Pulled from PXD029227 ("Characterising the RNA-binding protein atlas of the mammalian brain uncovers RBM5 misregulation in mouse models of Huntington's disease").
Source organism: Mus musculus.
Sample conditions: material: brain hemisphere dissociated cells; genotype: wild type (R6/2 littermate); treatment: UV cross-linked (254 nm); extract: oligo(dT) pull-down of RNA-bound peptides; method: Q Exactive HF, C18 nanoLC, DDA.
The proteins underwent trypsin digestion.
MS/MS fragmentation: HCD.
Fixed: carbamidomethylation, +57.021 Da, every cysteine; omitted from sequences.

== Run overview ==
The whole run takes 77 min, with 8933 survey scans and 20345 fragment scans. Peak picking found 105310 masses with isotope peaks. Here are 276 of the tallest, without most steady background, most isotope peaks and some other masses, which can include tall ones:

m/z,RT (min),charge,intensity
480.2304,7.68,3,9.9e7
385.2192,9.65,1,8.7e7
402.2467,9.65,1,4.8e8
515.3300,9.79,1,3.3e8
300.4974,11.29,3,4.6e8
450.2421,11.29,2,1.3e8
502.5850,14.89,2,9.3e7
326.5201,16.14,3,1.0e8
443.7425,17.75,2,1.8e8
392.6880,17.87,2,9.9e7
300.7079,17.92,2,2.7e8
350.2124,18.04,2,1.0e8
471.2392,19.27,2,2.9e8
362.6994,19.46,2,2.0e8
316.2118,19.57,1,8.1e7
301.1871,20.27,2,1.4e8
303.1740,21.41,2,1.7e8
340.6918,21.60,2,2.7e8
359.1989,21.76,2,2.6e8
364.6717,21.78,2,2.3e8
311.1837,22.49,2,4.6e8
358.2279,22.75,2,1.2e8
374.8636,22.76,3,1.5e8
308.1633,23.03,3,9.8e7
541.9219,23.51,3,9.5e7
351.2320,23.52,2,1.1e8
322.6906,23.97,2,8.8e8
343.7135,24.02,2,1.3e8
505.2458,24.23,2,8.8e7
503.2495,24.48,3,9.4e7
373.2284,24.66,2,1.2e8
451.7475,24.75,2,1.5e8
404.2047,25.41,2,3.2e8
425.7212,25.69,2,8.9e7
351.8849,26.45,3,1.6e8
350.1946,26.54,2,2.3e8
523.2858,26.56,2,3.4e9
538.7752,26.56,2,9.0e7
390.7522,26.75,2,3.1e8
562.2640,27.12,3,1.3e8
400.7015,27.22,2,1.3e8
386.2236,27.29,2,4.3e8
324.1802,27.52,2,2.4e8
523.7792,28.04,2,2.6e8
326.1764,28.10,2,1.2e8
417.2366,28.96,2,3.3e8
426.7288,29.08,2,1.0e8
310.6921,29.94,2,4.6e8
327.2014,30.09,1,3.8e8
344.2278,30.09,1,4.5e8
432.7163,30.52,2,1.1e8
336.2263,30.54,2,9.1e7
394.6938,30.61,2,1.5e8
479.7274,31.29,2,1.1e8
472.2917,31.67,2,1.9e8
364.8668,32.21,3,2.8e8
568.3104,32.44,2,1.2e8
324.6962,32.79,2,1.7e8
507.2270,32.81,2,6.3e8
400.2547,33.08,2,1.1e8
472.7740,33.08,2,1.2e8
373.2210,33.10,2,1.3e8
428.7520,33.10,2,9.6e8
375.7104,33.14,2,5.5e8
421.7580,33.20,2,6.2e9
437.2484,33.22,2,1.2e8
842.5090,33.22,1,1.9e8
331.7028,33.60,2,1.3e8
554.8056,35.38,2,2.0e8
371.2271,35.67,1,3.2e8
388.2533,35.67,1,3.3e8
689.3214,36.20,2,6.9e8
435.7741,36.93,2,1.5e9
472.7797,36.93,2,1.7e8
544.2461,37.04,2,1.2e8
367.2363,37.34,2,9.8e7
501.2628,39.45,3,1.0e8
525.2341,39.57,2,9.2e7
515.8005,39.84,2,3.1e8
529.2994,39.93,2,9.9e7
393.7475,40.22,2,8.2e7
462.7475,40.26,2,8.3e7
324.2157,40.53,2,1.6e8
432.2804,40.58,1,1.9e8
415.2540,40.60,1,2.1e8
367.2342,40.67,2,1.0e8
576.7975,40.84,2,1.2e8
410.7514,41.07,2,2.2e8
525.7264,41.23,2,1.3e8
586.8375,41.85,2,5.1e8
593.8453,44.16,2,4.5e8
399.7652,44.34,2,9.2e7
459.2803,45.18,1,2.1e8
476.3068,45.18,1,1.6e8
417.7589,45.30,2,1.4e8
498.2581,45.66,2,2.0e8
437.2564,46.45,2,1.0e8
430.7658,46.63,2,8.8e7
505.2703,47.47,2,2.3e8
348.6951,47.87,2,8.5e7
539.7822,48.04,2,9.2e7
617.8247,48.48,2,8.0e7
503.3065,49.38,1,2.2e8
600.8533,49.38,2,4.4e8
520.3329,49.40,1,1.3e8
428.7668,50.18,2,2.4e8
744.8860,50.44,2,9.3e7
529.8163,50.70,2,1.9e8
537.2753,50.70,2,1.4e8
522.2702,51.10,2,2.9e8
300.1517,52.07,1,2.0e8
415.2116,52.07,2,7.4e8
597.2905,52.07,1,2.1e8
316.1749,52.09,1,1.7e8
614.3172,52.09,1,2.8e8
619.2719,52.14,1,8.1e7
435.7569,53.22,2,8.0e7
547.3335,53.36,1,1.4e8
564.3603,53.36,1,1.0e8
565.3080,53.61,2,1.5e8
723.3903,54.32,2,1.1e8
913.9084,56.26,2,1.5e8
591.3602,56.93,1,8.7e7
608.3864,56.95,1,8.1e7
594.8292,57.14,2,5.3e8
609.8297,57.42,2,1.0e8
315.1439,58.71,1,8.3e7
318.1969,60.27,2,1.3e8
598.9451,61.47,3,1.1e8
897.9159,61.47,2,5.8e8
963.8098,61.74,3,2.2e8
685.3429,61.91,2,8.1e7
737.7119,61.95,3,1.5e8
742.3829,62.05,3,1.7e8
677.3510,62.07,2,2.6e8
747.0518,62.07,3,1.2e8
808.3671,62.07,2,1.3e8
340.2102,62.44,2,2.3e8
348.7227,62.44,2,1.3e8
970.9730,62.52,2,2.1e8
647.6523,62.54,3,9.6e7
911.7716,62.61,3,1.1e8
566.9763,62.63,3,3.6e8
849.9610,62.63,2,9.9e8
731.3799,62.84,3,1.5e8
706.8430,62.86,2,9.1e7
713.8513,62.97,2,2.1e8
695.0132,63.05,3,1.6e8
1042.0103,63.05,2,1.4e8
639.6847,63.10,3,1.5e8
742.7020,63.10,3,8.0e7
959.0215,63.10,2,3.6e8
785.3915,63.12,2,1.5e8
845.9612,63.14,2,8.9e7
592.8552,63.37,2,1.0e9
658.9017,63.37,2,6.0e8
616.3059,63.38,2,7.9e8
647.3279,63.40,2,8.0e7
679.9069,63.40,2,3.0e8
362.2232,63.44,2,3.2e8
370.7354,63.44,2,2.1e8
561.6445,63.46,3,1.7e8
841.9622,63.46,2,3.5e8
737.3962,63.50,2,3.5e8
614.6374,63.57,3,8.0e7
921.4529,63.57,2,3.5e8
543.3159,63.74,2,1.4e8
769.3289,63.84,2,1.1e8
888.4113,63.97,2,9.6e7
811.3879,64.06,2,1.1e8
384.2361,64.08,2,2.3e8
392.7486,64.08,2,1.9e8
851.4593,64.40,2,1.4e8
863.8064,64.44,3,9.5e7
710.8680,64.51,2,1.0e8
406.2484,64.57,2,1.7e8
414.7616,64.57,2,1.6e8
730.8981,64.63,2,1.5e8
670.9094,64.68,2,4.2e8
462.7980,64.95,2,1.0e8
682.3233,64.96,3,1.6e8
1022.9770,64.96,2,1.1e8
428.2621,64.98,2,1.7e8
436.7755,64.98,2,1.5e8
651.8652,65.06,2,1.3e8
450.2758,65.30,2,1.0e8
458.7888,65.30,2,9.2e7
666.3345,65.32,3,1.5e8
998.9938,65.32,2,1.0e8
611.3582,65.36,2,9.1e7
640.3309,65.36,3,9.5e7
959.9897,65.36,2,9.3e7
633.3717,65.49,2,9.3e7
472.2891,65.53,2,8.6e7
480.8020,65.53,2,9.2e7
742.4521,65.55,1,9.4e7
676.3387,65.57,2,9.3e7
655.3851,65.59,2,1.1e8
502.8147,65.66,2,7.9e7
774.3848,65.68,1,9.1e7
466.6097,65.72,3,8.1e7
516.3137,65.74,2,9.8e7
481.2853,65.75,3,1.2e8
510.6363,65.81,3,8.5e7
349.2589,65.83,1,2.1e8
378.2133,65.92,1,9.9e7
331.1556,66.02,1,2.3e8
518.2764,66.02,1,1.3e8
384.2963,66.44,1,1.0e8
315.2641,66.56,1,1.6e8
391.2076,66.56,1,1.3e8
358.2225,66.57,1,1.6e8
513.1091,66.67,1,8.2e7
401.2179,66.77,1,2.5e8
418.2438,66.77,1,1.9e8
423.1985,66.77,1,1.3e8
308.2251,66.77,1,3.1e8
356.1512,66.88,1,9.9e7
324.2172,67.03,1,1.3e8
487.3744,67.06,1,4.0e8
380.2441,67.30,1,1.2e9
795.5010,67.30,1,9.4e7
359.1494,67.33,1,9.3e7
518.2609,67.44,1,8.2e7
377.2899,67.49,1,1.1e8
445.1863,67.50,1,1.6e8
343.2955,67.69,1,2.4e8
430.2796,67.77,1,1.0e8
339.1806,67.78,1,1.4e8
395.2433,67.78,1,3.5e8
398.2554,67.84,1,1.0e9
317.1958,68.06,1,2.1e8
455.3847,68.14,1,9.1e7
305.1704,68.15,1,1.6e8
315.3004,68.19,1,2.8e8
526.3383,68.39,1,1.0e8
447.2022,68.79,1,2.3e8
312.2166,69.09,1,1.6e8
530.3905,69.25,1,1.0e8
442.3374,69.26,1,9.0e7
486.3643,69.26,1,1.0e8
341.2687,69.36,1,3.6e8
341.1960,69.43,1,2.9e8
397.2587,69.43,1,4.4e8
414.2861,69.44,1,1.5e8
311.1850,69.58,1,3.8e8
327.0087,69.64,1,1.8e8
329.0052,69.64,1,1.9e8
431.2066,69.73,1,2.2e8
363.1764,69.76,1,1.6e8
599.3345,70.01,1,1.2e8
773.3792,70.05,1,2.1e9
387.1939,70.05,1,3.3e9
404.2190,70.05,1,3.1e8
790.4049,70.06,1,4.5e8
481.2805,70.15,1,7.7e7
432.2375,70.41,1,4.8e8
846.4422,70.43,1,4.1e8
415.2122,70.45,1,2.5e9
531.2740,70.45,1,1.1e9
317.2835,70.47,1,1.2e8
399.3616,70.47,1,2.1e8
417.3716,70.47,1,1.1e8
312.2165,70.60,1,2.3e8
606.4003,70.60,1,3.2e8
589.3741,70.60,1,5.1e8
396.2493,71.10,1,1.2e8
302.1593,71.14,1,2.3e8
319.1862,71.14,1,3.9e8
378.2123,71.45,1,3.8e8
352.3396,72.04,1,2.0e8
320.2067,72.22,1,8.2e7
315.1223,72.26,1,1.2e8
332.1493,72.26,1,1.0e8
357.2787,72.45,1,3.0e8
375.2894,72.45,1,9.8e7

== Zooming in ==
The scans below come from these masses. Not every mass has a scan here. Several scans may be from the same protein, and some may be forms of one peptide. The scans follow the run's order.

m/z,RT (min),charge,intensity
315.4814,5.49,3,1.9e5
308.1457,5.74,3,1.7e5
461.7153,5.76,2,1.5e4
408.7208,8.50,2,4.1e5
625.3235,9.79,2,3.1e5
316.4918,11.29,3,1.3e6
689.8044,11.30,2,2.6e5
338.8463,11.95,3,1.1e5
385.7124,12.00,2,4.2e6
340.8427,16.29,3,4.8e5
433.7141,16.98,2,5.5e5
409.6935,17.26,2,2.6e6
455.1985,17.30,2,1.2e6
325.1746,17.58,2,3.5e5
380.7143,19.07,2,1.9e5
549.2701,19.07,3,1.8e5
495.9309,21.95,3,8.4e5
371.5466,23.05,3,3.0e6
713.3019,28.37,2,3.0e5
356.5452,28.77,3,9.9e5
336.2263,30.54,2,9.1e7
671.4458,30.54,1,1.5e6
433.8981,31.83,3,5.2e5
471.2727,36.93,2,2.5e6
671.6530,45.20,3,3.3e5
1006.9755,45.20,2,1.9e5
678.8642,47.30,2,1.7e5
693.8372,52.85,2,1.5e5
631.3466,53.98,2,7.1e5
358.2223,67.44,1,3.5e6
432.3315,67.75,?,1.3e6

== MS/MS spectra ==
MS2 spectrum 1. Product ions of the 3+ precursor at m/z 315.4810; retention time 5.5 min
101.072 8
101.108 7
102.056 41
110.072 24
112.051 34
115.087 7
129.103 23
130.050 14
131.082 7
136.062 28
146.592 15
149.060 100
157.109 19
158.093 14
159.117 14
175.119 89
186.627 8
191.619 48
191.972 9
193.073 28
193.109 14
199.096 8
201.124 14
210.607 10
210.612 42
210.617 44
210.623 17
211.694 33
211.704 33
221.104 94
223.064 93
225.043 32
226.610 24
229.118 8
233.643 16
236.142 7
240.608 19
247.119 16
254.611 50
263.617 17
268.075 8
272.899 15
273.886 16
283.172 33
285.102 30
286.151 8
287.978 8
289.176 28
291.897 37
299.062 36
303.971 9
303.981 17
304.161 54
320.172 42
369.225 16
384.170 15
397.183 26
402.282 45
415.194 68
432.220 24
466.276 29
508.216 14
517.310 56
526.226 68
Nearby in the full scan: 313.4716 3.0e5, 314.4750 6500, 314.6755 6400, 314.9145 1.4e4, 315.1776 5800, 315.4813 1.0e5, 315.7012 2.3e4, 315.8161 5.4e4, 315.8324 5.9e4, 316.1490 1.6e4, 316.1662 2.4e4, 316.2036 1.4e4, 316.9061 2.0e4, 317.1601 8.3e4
Peptide matches: {"M[Oxidation]HVEQER": 0.98}
Fragment assignments: 101.072 = Q immonium; 102.056 = E immonium; 110.072 = H immonium; 157.109 = y1-H2O; 158.093 = y1-NH3; 175.119 = y1; 221.104 = b2-CH4SO; 285.102 = b2; 286.151 = y2-H2O; 304.161 = y2; 320.172 = b3-CH4SO; 384.170 = b3; 415.194 = y3-NH3; 432.220 = y3

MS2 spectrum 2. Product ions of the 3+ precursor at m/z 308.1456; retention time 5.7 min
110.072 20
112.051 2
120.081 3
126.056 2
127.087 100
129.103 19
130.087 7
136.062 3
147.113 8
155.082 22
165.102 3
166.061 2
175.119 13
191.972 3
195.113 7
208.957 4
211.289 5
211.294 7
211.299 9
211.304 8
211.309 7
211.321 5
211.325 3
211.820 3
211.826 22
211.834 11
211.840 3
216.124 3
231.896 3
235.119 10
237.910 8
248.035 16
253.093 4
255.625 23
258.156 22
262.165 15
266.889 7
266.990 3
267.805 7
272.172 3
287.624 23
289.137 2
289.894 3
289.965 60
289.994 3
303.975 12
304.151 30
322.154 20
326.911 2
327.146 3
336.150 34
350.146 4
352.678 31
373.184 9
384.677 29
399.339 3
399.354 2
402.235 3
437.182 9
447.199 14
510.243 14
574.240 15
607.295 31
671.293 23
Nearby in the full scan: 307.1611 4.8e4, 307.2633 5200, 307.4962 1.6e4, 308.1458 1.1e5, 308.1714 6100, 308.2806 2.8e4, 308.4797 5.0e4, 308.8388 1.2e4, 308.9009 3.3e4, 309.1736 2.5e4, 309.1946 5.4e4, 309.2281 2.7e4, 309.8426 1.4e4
Peptide matches: {"GPPPHDM[Oxidation]R": 0.99}
Fragment assignments: 110.072 = H immonium; 127.087 = a2; 155.082 = b2; 175.119 = y1; 255.625 = y4-CH4SO²⁺; 258.156 = y2-CH4SO; 287.624 = y4²⁺; 289.137 = y7³⁺; 304.151 = y5-CH4SO²⁺; 322.154 = y2; 327.146 = y5-H2O²⁺; 336.150 = y5²⁺; 350.146 = int. PHD; 352.678 = y6-CH4SO²⁺; 373.184 = y3-CH4SO; 384.677 = y6²⁺; 437.182 = y3; 447.199 = int. PPHD; 510.243 = y4-CH4SO; 574.240 = y4; 607.295 = y5-CH4SO; 671.293 = y5

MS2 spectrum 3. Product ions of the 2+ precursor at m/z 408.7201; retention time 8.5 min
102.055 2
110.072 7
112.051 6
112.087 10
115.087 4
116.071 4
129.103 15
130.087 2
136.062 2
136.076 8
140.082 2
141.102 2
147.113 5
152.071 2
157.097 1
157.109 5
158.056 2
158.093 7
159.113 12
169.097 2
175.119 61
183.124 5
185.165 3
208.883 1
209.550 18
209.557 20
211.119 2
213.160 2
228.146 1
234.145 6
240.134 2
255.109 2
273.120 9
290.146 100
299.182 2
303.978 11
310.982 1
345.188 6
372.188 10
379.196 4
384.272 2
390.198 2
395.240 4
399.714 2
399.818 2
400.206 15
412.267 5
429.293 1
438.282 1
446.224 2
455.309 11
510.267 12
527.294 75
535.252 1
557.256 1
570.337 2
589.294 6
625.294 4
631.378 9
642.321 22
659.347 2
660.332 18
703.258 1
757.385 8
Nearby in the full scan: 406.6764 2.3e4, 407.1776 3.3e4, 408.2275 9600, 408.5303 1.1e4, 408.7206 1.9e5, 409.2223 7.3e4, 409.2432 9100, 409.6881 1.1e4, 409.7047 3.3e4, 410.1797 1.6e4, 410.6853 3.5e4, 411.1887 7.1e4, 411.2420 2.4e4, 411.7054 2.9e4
Peptide matches: {"RAALDDR": 0.99}
Fragment assignments: 112.087 = R-NH3 immonium; 157.109 = y1-H2O; 158.093 = y1-NH3; 175.119 = y1; 211.119 = b2-NH3; 228.146 = b2; 273.120 = y2-NH3; 290.146 = y2; 299.182 = b3; 384.272 = a4; 395.240 = b4-NH3; 399.714 = precursor-H2O²⁺; 400.206 = precursor-NH3²⁺; 412.267 = b4; 510.267 = b5-NH3; 527.294 = b5; 589.294 = y5; 625.294 = b6-NH3; 642.321 = b6; 660.332 = y6

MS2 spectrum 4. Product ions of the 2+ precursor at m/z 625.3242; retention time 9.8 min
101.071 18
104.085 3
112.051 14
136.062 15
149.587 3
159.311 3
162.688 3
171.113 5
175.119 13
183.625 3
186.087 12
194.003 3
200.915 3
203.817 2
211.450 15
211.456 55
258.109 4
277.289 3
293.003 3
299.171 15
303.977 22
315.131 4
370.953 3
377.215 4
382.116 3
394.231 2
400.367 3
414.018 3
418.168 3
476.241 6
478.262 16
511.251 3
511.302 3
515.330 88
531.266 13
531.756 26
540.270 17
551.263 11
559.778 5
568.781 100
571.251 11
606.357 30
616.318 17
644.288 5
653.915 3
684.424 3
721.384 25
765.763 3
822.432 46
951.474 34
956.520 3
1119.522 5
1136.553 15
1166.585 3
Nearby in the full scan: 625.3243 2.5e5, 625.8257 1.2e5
Peptide matches: {"IGQETDKTTTR": 0.99}
Fragment assignments: 101.071 = Q immonium; 171.113 = b2; 175.119 = y1; 186.087 = int. GQ; 258.109 = int. QE; 299.171 = b3; 315.131 = int. GQE; 377.215 = y3; 476.241 = y8²⁺; 478.262 = y4; 511.251 = b5-H2O; 531.266 = y9-H2O²⁺; 531.756 = y9-NH3²⁺; 540.270 = y9²⁺; 559.778 = y10-H2O²⁺; 568.781 = y10²⁺; 606.357 = y5; 616.318 = precursor-H2O²⁺; 644.288 = b6; 721.384 = y6; 822.432 = y7; 951.474 = y8; 1119.522 = y10-NH3; 1136.553 = y10

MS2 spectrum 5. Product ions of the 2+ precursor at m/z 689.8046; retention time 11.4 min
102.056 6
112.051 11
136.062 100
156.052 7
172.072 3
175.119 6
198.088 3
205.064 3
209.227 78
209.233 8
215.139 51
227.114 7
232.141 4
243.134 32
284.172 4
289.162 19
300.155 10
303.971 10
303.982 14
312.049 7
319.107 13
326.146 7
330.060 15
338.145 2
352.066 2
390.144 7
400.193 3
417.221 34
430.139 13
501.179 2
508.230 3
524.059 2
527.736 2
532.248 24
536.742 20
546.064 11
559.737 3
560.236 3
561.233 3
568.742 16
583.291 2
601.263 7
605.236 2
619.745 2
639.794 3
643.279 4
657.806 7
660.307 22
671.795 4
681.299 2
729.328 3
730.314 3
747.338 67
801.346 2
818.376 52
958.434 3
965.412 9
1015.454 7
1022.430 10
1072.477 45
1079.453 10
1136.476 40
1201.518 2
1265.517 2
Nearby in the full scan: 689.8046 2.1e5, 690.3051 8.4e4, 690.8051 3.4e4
Peptide matches: {"LEGGGM[Oxidation]ASQDQGGR": 0.99}
Fragment assignments: 102.056 = E immonium; 172.072 = int. GGG; 175.119 = y1; 205.064 = int. GM[Oxidation]; 215.139 = a2; 232.141 = y2; 243.134 = b2; 289.162 = y3; 300.155 = b3; 319.107 = int. GGGM[Oxidation]; 400.193 = y4-NH3; 417.221 = y4; 532.248 = y5; 536.742 = y12-CH4SO²⁺; 559.737 = y12-H2O²⁺; 560.236 = y12-H2O²⁺ isotope; 561.233 = b6; 568.742 = y12²⁺; 643.279 = y6-NH3; 657.806 = precursor-CH4SO²⁺; 660.307 = y6; 729.328 = y7-H2O; 730.314 = y7-NH3; 747.338 = y7; 801.346 = y8-NH3; 818.376 = y8; 958.434 = y10-CH4SO; 965.412 = y9; 1015.454 = y11-CH4SO; 1022.430 = y10; 1072.477 = y12-CH4SO; 1079.453 = y11; 1136.476 = y12; 1201.518 = y13-CH4SO; 1265.517 = y13

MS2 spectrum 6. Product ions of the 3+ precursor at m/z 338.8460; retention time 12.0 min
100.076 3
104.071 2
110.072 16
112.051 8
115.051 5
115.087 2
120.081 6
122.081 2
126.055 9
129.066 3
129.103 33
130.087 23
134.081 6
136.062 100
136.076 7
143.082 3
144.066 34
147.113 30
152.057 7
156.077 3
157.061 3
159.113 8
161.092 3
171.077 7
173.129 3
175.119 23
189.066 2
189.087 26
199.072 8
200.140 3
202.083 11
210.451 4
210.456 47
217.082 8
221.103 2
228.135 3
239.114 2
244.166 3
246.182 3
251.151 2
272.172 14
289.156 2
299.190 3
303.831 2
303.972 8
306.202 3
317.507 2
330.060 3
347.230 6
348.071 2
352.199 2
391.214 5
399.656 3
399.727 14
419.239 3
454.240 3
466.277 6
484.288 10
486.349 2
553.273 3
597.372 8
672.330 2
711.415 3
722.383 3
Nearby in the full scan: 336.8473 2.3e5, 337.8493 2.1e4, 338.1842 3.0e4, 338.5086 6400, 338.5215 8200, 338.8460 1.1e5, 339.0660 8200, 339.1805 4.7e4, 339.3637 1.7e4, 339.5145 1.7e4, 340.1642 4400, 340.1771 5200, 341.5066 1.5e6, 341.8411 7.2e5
Peptide matches: {"DTSNLHTVK": 0.99}
Fragment assignments: 110.072 = H immonium; 129.103 = y1-H2O; 130.087 = y1-NH3; 147.113 = y1; 189.087 = a2; 199.072 = b2-H2O; 217.082 = b2; 246.182 = y2; 299.190 = y5²⁺; 347.230 = y3; 352.199 = int. LHT; 391.214 = y7-NH3²⁺; 399.727 = y7²⁺; 466.277 = y4-H2O; 484.288 = y4; 597.372 = y5; 711.415 = y6

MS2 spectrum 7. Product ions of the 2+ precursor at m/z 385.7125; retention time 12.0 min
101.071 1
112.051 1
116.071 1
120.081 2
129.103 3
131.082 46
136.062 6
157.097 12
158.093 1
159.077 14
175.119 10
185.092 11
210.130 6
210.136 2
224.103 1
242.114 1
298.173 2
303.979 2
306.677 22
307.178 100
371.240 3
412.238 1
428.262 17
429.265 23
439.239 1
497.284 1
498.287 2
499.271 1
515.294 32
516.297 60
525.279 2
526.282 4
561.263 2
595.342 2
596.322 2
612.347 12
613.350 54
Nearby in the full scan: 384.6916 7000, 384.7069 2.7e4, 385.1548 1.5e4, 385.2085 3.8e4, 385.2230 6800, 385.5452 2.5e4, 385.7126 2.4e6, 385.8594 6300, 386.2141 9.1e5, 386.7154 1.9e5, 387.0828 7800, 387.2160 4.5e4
Peptide matches: {"SAPSGPVR": 0.99}
Fragment assignments: 131.082 = a2; 158.093 = y1-NH3; 159.077 = b2; 175.119 = y1; 224.103 = int. PSG-H2O; 242.114 = int. PSG; 306.677 = y6²⁺; 371.240 = y3; 428.262 = y4; 497.284 = y5-H2O; 515.294 = y5; 612.347 = y6

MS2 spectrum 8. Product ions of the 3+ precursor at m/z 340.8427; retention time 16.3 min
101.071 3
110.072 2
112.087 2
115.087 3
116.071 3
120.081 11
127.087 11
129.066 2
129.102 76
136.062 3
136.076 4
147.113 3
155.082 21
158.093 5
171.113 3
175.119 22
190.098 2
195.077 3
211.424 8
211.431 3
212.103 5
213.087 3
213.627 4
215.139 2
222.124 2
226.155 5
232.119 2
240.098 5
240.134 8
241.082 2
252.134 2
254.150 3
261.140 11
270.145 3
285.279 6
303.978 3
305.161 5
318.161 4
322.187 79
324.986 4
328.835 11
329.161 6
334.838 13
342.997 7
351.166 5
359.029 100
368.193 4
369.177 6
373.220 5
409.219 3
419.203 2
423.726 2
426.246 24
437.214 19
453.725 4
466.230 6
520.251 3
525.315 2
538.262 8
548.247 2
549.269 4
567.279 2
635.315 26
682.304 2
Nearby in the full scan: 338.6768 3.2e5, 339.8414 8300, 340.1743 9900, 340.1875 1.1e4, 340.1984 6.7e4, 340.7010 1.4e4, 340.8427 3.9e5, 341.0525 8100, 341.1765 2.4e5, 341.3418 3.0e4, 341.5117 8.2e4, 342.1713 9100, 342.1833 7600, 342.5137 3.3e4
Peptide matches: {"QEKPTDFR": 0.99}
Fragment assignments: 101.071 = a1; 112.087 = R-NH3 immonium; 120.081 = F immonium; 158.093 = y1-NH3; 175.119 = y1; 240.098 = b2-H2O; 241.082 = b2-NH3; 305.161 = y2-NH3; 318.161 = y5²⁺; 322.187 = y2; 334.838 = precursor-H2O³⁺; 368.193 = b3-H2O; 369.177 = b3-NH3; 419.203 = y3-H2O; 437.214 = y3; 466.230 = b4-NH3; 520.251 = y4-H2O; 538.262 = y4; 567.279 = b5-NH3; 635.315 = y5; 682.304 = b6-NH3

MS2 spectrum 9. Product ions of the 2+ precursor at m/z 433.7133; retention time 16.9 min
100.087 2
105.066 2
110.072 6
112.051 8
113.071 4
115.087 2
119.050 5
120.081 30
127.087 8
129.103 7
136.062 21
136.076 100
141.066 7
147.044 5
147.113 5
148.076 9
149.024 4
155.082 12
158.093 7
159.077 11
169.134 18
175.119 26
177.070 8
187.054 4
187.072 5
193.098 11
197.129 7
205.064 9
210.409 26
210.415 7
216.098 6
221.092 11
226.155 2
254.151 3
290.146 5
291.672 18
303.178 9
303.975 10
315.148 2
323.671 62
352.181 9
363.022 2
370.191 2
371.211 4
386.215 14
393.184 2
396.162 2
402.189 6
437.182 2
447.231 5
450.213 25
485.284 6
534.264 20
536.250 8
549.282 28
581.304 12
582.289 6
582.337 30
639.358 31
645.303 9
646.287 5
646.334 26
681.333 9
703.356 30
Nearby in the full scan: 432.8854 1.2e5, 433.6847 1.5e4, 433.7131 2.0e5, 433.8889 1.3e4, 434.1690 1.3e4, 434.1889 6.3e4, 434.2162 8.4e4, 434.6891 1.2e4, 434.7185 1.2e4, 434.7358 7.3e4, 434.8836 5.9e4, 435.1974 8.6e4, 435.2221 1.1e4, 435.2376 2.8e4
Peptide matches: {"YGPVM[Oxidation]QR": 0.99}
Fragment assignments: 127.087 = int. GP-CO; 136.076 = Y immonium; 155.082 = int. GP; 158.093 = y1-NH3; 169.134 = int. PV-CO; 175.119 = y1; 193.098 = a2; 197.129 = int. PV; 221.092 = b2; 254.151 = int. GPV; 291.672 = y5-CH4SO²⁺; 303.178 = y2; 323.671 = y5²⁺; 352.181 = y6²⁺; 386.215 = y3-CH4SO; 450.213 = y3; 485.284 = y4-CH4SO; 549.282 = y4; 582.337 = y5-CH4SO; 639.358 = y6-CH4SO; 646.334 = y5; 703.356 = y6

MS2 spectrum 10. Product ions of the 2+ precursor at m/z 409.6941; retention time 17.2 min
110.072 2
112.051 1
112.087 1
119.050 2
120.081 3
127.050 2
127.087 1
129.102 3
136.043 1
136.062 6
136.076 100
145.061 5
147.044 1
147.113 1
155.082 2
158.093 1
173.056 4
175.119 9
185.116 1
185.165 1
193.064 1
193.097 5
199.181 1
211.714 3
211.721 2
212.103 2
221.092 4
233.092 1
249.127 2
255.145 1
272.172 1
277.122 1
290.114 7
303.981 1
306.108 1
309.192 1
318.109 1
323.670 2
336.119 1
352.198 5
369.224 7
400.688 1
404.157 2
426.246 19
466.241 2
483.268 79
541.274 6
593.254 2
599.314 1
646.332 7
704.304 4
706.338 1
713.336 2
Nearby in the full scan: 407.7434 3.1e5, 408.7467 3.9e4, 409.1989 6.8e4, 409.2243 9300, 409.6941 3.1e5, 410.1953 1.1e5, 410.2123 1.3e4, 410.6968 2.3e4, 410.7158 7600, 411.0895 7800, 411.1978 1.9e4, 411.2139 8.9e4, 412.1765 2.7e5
Peptide matches: {"DGYGGPPR": 0.99}
Fragment assignments: 112.087 = R-NH3 immonium; 127.087 = int. GP-CO; 136.076 = Y immonium; 145.061 = a2; 155.082 = int. GP; 158.093 = y1-NH3; 173.056 = b2; 175.119 = y1; 193.097 = int. GY-CO; 212.103 = int. GGP; 221.092 = int. GY; 255.145 = y2-NH3; 272.172 = y2; 318.109 = b3-H2O; 323.670 = y6²⁺; 336.119 = b3; 352.198 = y3-NH3; 369.224 = y3; 400.688 = precursor-H2O²⁺; 426.246 = y4; 466.241 = y5-NH3; 483.268 = y5; 646.332 = y6

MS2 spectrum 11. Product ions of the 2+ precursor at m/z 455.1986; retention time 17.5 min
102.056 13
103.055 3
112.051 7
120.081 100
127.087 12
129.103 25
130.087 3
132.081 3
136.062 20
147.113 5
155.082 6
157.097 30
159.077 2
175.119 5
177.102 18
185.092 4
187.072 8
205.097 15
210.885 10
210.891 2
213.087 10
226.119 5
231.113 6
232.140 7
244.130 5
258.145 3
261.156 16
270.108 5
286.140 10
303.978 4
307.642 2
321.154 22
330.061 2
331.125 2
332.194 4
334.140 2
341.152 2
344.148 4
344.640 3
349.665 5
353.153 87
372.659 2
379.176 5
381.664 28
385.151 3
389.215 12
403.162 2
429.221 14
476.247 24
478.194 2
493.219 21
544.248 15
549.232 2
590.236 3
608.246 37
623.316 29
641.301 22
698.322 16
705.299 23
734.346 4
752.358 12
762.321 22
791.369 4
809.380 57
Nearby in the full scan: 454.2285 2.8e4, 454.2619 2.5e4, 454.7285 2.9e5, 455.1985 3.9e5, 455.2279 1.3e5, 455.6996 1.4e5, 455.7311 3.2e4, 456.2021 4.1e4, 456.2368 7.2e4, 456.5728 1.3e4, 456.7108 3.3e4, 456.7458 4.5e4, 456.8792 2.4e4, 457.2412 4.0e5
Peptide matches: {"FGPDNM[Oxidation]GR": 0.99}
Fragment assignments: 120.081 = F immonium; 127.087 = int. GP-CO; 155.082 = int. GP; 175.119 = y1; 177.102 = a2; 185.092 = int. PD-CO; 205.097 = b2; 213.087 = int. PD; 232.140 = y2; 270.108 = int. GPD; 321.154 = y6-CH4SO²⁺; 344.148 = y6-H2O²⁺; 344.640 = y6-NH3²⁺; 349.665 = y7-CH4SO²⁺; 353.153 = y6²⁺; 372.659 = y7-H2O²⁺; 379.176 = y3; 381.664 = y7²⁺; 429.221 = y4-CH4SO; 493.219 = y4; 544.248 = y5-CH4SO; 590.236 = y5-H2O; 608.246 = y5; 641.301 = y6-CH4SO; 698.322 = y7-CH4SO; 705.299 = y6; 762.321 = y7
Probably co-isolated: VGEFSGANK/2 at m/z 454.73, with 147.113 = y1; 157.097 = b2; 261.156 = y2; 286.140 = b3; 332.194 = y3; 389.215 = y4; 476.247 = y5; 623.316 = y6; 752.358 = y7; 809.380 = y8

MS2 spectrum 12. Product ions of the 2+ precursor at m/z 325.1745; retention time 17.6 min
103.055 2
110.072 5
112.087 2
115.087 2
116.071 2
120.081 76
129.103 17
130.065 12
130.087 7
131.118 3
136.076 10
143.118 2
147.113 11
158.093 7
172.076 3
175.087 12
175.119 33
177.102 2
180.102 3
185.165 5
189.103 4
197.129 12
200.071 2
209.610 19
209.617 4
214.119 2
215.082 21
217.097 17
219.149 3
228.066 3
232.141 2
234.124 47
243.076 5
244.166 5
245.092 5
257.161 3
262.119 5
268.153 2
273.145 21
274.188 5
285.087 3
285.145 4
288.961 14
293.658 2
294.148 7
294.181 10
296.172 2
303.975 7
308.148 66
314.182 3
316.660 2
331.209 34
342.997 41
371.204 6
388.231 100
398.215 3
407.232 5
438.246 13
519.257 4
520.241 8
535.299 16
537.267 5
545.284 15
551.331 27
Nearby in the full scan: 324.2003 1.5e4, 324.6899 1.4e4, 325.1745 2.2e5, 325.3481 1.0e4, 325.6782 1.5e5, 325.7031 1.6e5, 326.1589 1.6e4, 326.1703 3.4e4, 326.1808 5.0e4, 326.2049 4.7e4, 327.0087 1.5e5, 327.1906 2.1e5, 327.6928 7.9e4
Peptide matches: {"GGFGGVR": 0.95}
Fragment assignments: 112.087 = R-NH3 immonium; 120.081 = F immonium; 158.093 = y1-NH3; 175.119 = y1; 214.119 = int. GGV; 234.124 = a3; 257.161 = y2-NH3; 262.119 = b3; 268.153 = y5²⁺; 274.188 = y2; 314.182 = y3-NH3; 316.660 = precursor-NH3²⁺; 331.209 = y3; 371.204 = y4-NH3; 388.231 = y4; 535.299 = y5

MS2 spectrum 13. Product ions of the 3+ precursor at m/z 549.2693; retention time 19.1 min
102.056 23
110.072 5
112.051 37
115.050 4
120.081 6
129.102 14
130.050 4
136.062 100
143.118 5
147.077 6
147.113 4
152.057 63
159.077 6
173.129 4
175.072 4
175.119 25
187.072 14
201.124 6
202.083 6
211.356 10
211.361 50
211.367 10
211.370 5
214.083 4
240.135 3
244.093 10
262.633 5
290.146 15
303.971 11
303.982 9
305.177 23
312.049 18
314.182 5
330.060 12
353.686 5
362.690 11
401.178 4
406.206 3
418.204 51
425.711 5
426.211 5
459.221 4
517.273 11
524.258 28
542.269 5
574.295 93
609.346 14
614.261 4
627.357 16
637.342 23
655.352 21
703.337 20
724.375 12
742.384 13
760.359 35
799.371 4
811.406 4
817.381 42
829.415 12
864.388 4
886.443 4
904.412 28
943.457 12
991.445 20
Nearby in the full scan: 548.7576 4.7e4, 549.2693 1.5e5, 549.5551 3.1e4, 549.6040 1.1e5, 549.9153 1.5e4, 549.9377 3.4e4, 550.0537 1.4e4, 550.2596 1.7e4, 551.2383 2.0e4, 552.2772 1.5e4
Peptide matches: {"EGGR[Dimethyl]GGISSGGEGVQDR": 0.85}
Fragment assignments: 102.056 = a1; 115.050 = int. GG; 147.077 = int. SS-CO; 159.077 = a2; 173.129 = int. IS-CO; 175.072 = int. SS; 175.119 = y1; 187.072 = b2; 201.124 = int. IS; 202.083 = int. SGG; 244.093 = b3; 262.633 = b6-H2O²⁺; 290.146 = y2; 362.690 = b8-H2O²⁺; 401.178 = y3-NH3; 406.206 = b9-H2O²⁺; 418.204 = y3; 517.273 = y4; 524.258 = b6-H2O; 542.269 = b6; 574.295 = y5; 627.357 = a7; 637.342 = b7-H2O; 655.352 = b7; 703.337 = y6; 724.375 = b8-H2O; 742.384 = b8; 760.359 = y7; 799.371 = y8-H2O; 811.406 = b9-H2O; 817.381 = y8; 829.415 = b9; 886.443 = b10; 904.412 = y9; 943.457 = b11; 991.445 = y10

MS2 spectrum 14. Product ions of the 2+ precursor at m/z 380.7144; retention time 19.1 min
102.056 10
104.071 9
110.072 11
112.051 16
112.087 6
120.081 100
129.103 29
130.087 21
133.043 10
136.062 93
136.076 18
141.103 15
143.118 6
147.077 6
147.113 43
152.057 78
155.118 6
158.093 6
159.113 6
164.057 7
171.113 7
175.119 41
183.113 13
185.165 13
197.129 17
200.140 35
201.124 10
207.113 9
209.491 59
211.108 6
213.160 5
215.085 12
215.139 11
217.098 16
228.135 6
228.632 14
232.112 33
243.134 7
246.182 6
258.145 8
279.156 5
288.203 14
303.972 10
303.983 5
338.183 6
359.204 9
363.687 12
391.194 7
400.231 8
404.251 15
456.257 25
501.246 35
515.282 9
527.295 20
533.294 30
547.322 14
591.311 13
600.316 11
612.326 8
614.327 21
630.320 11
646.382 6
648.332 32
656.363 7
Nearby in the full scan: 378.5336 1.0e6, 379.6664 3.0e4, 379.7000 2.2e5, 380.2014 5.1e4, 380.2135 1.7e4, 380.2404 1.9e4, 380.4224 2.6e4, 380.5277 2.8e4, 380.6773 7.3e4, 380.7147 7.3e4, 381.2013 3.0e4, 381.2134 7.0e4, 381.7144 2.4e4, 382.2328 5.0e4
Peptide matches: {"NLESAVK": 0.85}
Fragment assignments: 102.056 = E immonium; 129.103 = y1-H2O; 130.087 = y1-NH3; 147.113 = y1; 200.140 = a2; 211.108 = b2-NH3; 228.135 = b2; 246.182 = y2; 258.145 = y5-H2O²⁺; 404.251 = y4; 515.282 = y5-H2O; 533.294 = y5; 646.382 = y6

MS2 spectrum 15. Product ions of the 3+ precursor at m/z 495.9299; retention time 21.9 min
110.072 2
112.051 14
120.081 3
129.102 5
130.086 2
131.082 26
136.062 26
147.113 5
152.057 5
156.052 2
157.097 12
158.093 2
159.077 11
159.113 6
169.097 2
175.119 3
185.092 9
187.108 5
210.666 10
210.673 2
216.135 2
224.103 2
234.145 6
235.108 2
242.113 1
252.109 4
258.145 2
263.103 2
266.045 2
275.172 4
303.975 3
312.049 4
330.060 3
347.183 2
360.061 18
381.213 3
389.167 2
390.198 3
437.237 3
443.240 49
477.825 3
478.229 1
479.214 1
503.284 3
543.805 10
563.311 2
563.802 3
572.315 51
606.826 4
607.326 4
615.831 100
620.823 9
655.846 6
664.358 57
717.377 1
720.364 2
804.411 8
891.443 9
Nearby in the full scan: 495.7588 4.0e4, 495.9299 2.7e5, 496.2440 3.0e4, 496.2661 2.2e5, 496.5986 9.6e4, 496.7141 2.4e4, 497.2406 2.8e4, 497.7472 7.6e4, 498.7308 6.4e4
Peptide matches: {"SAPSGPVR[Methyl]SSSGLGGR": 0.40}
Fragment assignments: 131.082 = a2; 157.097 = int. PS-CO; 158.093 = y1-NH3; 159.077 = b2; 169.097 = int. AP; 175.119 = y1; 185.092 = int. PS; 224.103 = int. PSG-H2O; 242.113 = int. PSG; 258.145 = int. SGL; 443.240 = y14³⁺; 543.805 = y11²⁺; 563.311 = y12-H2O²⁺; 563.802 = y12-NH3²⁺; 572.315 = y12²⁺; 606.826 = y13-H2O²⁺; 607.326 = y13-H2O²⁺ isotope; 615.831 = y13²⁺; 655.846 = y14-NH3²⁺; 664.358 = y14²⁺; 720.364 = y8

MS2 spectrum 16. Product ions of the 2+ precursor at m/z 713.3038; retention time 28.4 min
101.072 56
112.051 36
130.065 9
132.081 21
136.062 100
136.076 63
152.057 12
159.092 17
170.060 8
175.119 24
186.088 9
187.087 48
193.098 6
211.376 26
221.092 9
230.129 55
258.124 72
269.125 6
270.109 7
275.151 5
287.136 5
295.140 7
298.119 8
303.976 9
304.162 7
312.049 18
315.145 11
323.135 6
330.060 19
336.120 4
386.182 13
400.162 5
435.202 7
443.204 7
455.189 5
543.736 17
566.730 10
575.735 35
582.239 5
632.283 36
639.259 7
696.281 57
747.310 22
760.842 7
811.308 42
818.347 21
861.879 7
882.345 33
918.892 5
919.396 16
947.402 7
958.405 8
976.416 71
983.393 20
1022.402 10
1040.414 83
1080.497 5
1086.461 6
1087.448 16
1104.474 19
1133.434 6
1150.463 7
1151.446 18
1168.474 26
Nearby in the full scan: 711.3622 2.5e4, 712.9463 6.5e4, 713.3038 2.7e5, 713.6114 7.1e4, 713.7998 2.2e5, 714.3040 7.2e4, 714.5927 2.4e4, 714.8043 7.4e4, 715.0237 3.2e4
Peptide matches: {"AWQGTADGGM[Oxidation]MER": 0.80, "AWQGTADGGMM[Oxidation]ER": 0.10}
Localization is not certain.
Fragment assignments under the best match: 101.072 = Q immonium; 159.092 = W immonium; 175.119 = y1; 186.088 = int. QG; 230.129 = a2; 258.124 = b2; 287.136 = y2-NH3; 304.162 = y2; 315.145 = int. WQ; 386.182 = b3; 435.202 = y3; 443.204 = b4; 575.735 = y11-H2O²⁺; 582.239 = y4; 632.283 = y6-CH4SO; 639.259 = y5; 696.281 = y6; 747.310 = y7-CH4SO; 811.308 = y7; 818.347 = y8-CH4SO; 882.345 = y8; 919.396 = y9-CH4SO; 976.416 = y10-CH4SO; 983.393 = y9; 1022.402 = y10-H2O; 1040.414 = y10; 1104.474 = y11-CH4SO; 1150.463 = y11-H2O; 1151.446 = y11-NH3; 1168.474 = y11

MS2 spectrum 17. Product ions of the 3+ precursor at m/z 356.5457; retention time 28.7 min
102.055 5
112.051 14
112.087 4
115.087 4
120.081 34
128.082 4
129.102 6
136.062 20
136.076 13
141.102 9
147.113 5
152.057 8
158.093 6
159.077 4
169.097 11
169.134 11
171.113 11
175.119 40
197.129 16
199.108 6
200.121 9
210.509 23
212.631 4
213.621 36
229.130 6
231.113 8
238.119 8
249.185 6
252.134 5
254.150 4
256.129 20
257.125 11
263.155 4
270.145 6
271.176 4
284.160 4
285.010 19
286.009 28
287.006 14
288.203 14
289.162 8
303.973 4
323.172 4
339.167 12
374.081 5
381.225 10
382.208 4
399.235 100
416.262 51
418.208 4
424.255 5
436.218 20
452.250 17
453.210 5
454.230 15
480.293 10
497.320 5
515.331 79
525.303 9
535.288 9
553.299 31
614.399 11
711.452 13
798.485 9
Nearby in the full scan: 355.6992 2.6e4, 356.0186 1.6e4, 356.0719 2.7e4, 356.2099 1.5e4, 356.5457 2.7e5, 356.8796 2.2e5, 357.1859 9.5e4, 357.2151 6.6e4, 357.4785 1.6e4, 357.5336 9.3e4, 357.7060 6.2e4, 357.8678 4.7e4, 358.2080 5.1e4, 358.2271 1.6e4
Peptide matches: {"TPASPVVQIR": 0.75}
Fragment assignments: 112.087 = R-NH3 immonium; 141.102 = int. PA-CO; 158.093 = y1-NH3; 159.077 = int. AS; 169.097 = int. PA; 169.134 = int. PV-CO; 171.113 = a2; 175.119 = y1; 197.129 = int. PV; 199.108 = b2; 200.121 = y3-NH3²⁺; 238.119 = int. PAS-H2O; 252.134 = b3-H2O; 256.129 = int. PAS; 270.145 = b3; 271.176 = y2-NH3; 284.160 = int. SPV; 288.203 = y2; 339.167 = b4-H2O; 399.235 = y3-NH3; 416.262 = y3; 424.255 = int. PVVQ; 436.218 = b5-H2O; 452.250 = int. PASPV; 454.230 = b5; 497.320 = y4-H2O; 515.331 = y4; 525.303 = a6; 535.288 = b6-H2O; 553.299 = b6; 614.399 = y5; 711.452 = y6; 798.485 = y7

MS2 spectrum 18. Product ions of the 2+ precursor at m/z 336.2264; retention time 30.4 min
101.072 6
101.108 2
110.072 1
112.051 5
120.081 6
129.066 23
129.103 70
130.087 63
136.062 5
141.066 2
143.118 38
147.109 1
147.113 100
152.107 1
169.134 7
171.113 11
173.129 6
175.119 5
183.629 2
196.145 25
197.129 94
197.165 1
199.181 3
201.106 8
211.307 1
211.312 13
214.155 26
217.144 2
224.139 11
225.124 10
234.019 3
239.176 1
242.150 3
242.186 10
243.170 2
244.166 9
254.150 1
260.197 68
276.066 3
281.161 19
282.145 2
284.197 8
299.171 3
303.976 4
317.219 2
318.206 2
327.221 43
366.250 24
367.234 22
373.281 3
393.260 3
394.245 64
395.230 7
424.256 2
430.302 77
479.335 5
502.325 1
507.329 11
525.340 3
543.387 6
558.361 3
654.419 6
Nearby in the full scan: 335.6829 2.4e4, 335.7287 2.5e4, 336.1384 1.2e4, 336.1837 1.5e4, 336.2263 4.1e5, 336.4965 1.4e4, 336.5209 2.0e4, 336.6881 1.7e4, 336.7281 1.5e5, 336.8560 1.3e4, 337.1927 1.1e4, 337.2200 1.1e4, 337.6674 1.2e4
Peptide matches: {"LGAGLIK": 0.98}
Fragment assignments: 101.072 = int. GA-CO; 101.108 = K immonium; 129.066 = int. GA; 129.103 = y1-H2O; 130.087 = y1-NH3; 143.118 = a2; 147.113 = y1; 171.113 = b2; 214.155 = a3; 224.139 = b3-H2O; 242.150 = b3; 242.186 = y2-H2O; 243.170 = y2-NH3; 260.197 = y2; 281.161 = b4-H2O; 284.197 = int. GLI; 299.171 = b4; 327.221 = precursor-H2O²⁺; 373.281 = y3; 394.245 = b5-H2O; 430.302 = y4; 507.329 = b6-H2O; 525.340 = b6; 558.361 = y6

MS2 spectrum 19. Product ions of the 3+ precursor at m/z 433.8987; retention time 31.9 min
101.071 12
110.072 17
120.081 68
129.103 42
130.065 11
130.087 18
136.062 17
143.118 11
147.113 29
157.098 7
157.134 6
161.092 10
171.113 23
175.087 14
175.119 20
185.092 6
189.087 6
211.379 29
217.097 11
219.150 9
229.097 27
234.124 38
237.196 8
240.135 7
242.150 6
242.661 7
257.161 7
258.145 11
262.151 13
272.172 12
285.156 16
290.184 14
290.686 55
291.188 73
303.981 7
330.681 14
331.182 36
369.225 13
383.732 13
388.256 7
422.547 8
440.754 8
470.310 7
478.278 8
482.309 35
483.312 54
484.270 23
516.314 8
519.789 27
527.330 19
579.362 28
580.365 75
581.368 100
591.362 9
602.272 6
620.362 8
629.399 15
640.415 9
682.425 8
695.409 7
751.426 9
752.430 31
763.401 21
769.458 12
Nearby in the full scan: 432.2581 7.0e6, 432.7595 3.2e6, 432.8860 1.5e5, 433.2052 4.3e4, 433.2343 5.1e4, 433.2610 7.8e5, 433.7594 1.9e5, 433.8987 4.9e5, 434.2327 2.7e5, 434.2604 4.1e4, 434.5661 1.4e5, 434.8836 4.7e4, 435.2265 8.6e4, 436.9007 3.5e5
Peptide matches: {"NFASNHIQLQK": 0.99}
Fragment assignments: 101.071 = Q immonium; 110.072 = H immonium; 120.081 = F immonium; 129.103 = y1-H2O; 130.087 = y1-NH3; 147.113 = y1; 234.124 = a2; 257.161 = y2-H2O; 258.145 = y2-NH3; 383.732 = y6²⁺; 388.256 = y3; 440.754 = y7²⁺; 484.270 = y8²⁺; 516.314 = y4; 519.789 = y9²⁺; 629.399 = y5

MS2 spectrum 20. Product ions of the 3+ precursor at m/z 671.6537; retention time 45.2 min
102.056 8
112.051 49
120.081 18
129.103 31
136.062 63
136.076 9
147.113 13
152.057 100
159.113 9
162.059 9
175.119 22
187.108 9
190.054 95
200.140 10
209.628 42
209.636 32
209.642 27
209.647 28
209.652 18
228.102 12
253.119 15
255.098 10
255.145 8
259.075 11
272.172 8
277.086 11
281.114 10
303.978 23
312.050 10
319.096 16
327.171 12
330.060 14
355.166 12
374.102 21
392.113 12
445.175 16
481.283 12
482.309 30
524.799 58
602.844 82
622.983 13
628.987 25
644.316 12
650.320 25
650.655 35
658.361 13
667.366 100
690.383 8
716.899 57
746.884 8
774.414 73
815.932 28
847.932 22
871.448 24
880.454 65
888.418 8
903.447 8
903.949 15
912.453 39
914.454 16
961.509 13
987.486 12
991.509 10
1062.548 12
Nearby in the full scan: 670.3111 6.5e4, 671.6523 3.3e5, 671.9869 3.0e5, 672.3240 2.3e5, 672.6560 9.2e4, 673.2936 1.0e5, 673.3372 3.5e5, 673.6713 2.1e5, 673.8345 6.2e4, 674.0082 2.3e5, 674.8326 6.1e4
Peptide matches: {"[Acetyl]-M[Oxidation]EM[Oxidation]DVEGVSPRPEPIPR": 0.99}
Fragment assignments: 102.056 = E immonium; 159.113 = int. VS-CO; 162.059 = a1; 175.119 = y1; 187.108 = int. VS; 190.054 = b1; 255.098 = b2-CH4SO; 255.145 = y2-NH3; 259.075 = int. EM[Oxidation]-H2O; 272.172 = y2; 277.086 = int. EM[Oxidation]; 319.096 = b2; 374.102 = int. EM[Oxidation]D-H2O; 392.113 = int. EM[Oxidation]D; 481.283 = y8²⁺; 482.309 = y4; 524.799 = y9²⁺; 602.844 = y11²⁺; 650.320 = precursor-CH4SO³⁺; 650.655 = precursor-CH4SO³⁺ isotope; 658.361 = y12-H2O²⁺; 667.366 = y12²⁺; 716.899 = y13²⁺; 774.414 = y14²⁺; 815.932 = y15-CH4SO²⁺; 847.932 = y15²⁺; 880.454 = y16-CH4SO²⁺; 903.447 = y16-H2O²⁺; 903.949 = y16-H2O²⁺ isotope; 912.453 = y16²⁺

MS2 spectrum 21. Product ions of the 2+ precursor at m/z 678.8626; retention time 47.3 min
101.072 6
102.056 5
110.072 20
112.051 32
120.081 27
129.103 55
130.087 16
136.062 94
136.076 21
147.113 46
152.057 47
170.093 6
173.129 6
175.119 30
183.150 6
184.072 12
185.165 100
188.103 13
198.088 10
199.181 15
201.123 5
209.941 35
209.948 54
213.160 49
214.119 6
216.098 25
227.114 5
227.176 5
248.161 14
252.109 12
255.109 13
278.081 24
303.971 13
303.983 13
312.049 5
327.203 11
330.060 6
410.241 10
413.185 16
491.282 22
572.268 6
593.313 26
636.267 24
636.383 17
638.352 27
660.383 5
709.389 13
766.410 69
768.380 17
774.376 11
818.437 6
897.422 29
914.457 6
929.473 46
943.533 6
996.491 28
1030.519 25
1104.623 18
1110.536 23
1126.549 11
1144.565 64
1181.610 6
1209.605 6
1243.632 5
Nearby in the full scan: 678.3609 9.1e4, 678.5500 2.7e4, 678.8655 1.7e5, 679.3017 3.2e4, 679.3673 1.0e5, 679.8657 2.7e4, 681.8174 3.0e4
Peptide matches: {"IVNTYGAFGSVTK": 0.99}
Fragment assignments: 120.081 = F immonium; 129.103 = y1-H2O; 130.087 = y1-NH3; 136.076 = Y immonium; 147.113 = y1; 173.129 = int. VT-CO; 185.165 = a2; 188.103 = int. NT-CO; 198.088 = int. NT-H2O; 201.123 = int. VT; 213.160 = b2; 214.119 = int. VN; 216.098 = int. NT; 248.161 = y2; 327.203 = b3; 410.241 = b4-H2O; 491.282 = y5; 638.352 = y6; 709.389 = y7; 766.410 = y8; 929.473 = y9; 1030.519 = y10; 1126.549 = y11-H2O; 1144.565 = y11; 1243.632 = y12

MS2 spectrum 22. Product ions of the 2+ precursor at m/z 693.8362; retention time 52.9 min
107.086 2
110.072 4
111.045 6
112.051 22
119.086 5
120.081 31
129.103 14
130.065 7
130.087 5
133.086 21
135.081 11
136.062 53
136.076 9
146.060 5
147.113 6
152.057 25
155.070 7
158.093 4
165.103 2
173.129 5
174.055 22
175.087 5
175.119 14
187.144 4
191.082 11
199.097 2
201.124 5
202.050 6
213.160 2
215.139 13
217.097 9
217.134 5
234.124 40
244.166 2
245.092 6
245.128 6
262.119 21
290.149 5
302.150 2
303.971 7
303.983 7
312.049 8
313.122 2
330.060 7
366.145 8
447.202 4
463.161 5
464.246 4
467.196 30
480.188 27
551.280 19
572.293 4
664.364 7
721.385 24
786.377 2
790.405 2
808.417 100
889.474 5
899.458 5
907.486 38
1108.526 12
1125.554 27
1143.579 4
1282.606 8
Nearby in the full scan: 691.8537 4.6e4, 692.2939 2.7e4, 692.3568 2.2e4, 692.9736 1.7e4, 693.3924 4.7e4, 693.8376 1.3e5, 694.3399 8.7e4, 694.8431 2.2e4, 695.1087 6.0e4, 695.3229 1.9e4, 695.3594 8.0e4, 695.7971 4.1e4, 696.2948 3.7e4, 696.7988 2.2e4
Peptide matches: {"NFW[Dioxidation]VSGLSSTTR": 0.90}
Fragment assignments: 120.081 = F immonium; 158.093 = y1-NH3; 173.129 = int. LS-CO; 175.119 = y1; 201.124 = int. LS; 234.124 = a2; 245.092 = b2-NH3; 262.119 = b2; 366.145 = int. FW[Dioxidation]; 463.161 = b3-NH3; 464.246 = y4; 480.188 = b3; 551.280 = y5; 664.364 = y6; 721.385 = y7; 790.405 = y8-H2O; 808.417 = y8; 889.474 = y9-H2O; 907.486 = y9; 1108.526 = y10-NH3; 1125.554 = y10

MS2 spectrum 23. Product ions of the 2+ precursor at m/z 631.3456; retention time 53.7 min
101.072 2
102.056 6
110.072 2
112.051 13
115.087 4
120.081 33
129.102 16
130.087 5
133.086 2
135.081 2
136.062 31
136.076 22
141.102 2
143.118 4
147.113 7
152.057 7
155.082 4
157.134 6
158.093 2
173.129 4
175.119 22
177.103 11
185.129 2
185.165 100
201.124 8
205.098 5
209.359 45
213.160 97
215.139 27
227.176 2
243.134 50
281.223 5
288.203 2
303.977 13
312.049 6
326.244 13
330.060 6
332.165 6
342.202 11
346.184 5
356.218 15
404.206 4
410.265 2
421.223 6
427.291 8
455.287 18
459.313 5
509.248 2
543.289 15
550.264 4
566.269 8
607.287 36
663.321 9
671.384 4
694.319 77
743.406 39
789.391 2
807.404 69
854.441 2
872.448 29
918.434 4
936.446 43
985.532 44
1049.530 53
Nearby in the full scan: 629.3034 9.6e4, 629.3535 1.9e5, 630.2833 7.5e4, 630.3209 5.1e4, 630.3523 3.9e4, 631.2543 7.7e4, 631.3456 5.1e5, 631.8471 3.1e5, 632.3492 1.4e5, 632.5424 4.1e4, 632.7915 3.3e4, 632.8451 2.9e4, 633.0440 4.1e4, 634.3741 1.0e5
Peptide matches: {"LVLELSGEM[Oxidation]VR": 0.99}
Fragment assignments: 102.056 = E immonium; 158.093 = y1-NH3; 173.129 = int. LS-CO; 175.119 = y1; 185.165 = a2; 201.124 = int. LS; 213.160 = b2; 215.139 = int. LE-CO; 243.134 = int. LE; 326.244 = b3; 342.202 = int. VLE; 356.218 = int. LEL; 404.206 = y7²⁺; 421.223 = y3; 427.291 = a4; 455.287 = b4; 543.289 = y5-CH4SO; 550.264 = y4; 607.287 = y5; 694.319 = y6; 743.406 = y7-CH4SO; 789.391 = y7-H2O; 807.404 = y7; 872.448 = y8-CH4SO; 918.434 = y8-H2O; 936.446 = y8; 985.532 = y9-CH4SO; 1049.530 = y9

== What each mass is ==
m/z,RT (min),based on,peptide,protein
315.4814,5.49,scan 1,M[Oxidation]HVEQER,Safb
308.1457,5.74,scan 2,GPPPHDM[Oxidation]R,Cstf2
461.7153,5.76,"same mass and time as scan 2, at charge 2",GPPPHDM[Oxidation]R,Cstf2
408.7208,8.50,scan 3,RAALDDR,Safb
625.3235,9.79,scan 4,IGQETDKTTTR,Nckap1
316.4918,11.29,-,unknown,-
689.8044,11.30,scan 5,LEGGGM[Oxidation]ASQDQGGR,Safb2
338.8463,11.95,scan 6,DTSNLHTVK,Nrxn1
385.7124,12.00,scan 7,SAPSGPVR,Rbmx
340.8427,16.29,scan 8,QEKPTDFR,Mrps31
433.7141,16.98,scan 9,YGPVM[Oxidation]QR,Nckap1
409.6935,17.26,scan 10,DGYGGPPR,Rbmx
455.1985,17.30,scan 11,FGPDNM[Oxidation]GR,Akap8
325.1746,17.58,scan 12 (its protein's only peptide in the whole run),GGFGGVR,Spata17 (rests on one peptide)
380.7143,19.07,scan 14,NLESAVK,Nckap1
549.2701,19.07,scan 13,EGGR[Dimethyl]GGISSGGEGVQDR,Akap8
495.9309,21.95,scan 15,SAPSGPVR[Methyl]SSSGLGGR (only a guess),"Rbmx, if the peptide is right"
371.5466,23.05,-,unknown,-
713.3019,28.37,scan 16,AWQGTADGGM[Oxidation]MER (site uncertain),Safb
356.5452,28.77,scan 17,TPASPVVQIR (uncertain),-
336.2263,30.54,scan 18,LGAGLIK,Lmf1
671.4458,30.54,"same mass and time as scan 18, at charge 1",LGAGLIK,Lmf1
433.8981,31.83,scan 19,NFASNHIQLQK,Cpeb4
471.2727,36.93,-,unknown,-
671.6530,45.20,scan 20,[Acetyl]-M[Oxidation]EM[Oxidation]DVEGVSPRPEPIPR,Rbms3
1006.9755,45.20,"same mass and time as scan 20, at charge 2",[Acetyl]-M[Oxidation]EM[Oxidation]DVEGVSPRPEPIPR,Rbms3
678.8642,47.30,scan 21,IVNTYGAFGSVTK,Lmf1
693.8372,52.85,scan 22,NFW[Dioxidation]VSGLSSTTR,Safb
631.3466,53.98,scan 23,LVLELSGEM[Oxidation]VR,Ndufs2
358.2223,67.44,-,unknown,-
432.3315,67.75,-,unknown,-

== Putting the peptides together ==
- Scans 1, 3, 16 and 22: 4 peptides of Scaffold attachment factor B1 (Safb, D3YXK2). These scans cover residues 429-440, 695-701, 751-757 and 854-866 of its 937 residues.
- Scans 4, 9 and 14: 3 peptides of Nck-associated protein 1 (Nckap1, P28660). These scans cover residues 52-58, 422-428 and 1069-1079 of its 1128 residues.
- Scans 7 and 10: 2 peptides of RNA-binding motif protein, X chromosome (Rbmx, Q9WV02). These scans cover residues 165-172 and 188-195 of its 391 residues. Scan 15 may belong here too.
- Scans 11 and 13: 2 peptides of A-kinase anchor protein 8 (Akap8, Q9DBR0). These scans cover residues 106-122 and 293-300 of its 687 residues.
- Scans 18 and 21: 2 peptides of Lipase maturation factor 1 (Lmf1, Q3U3R4). These scans cover residues 219-225 and 404-416 of its 574 residues.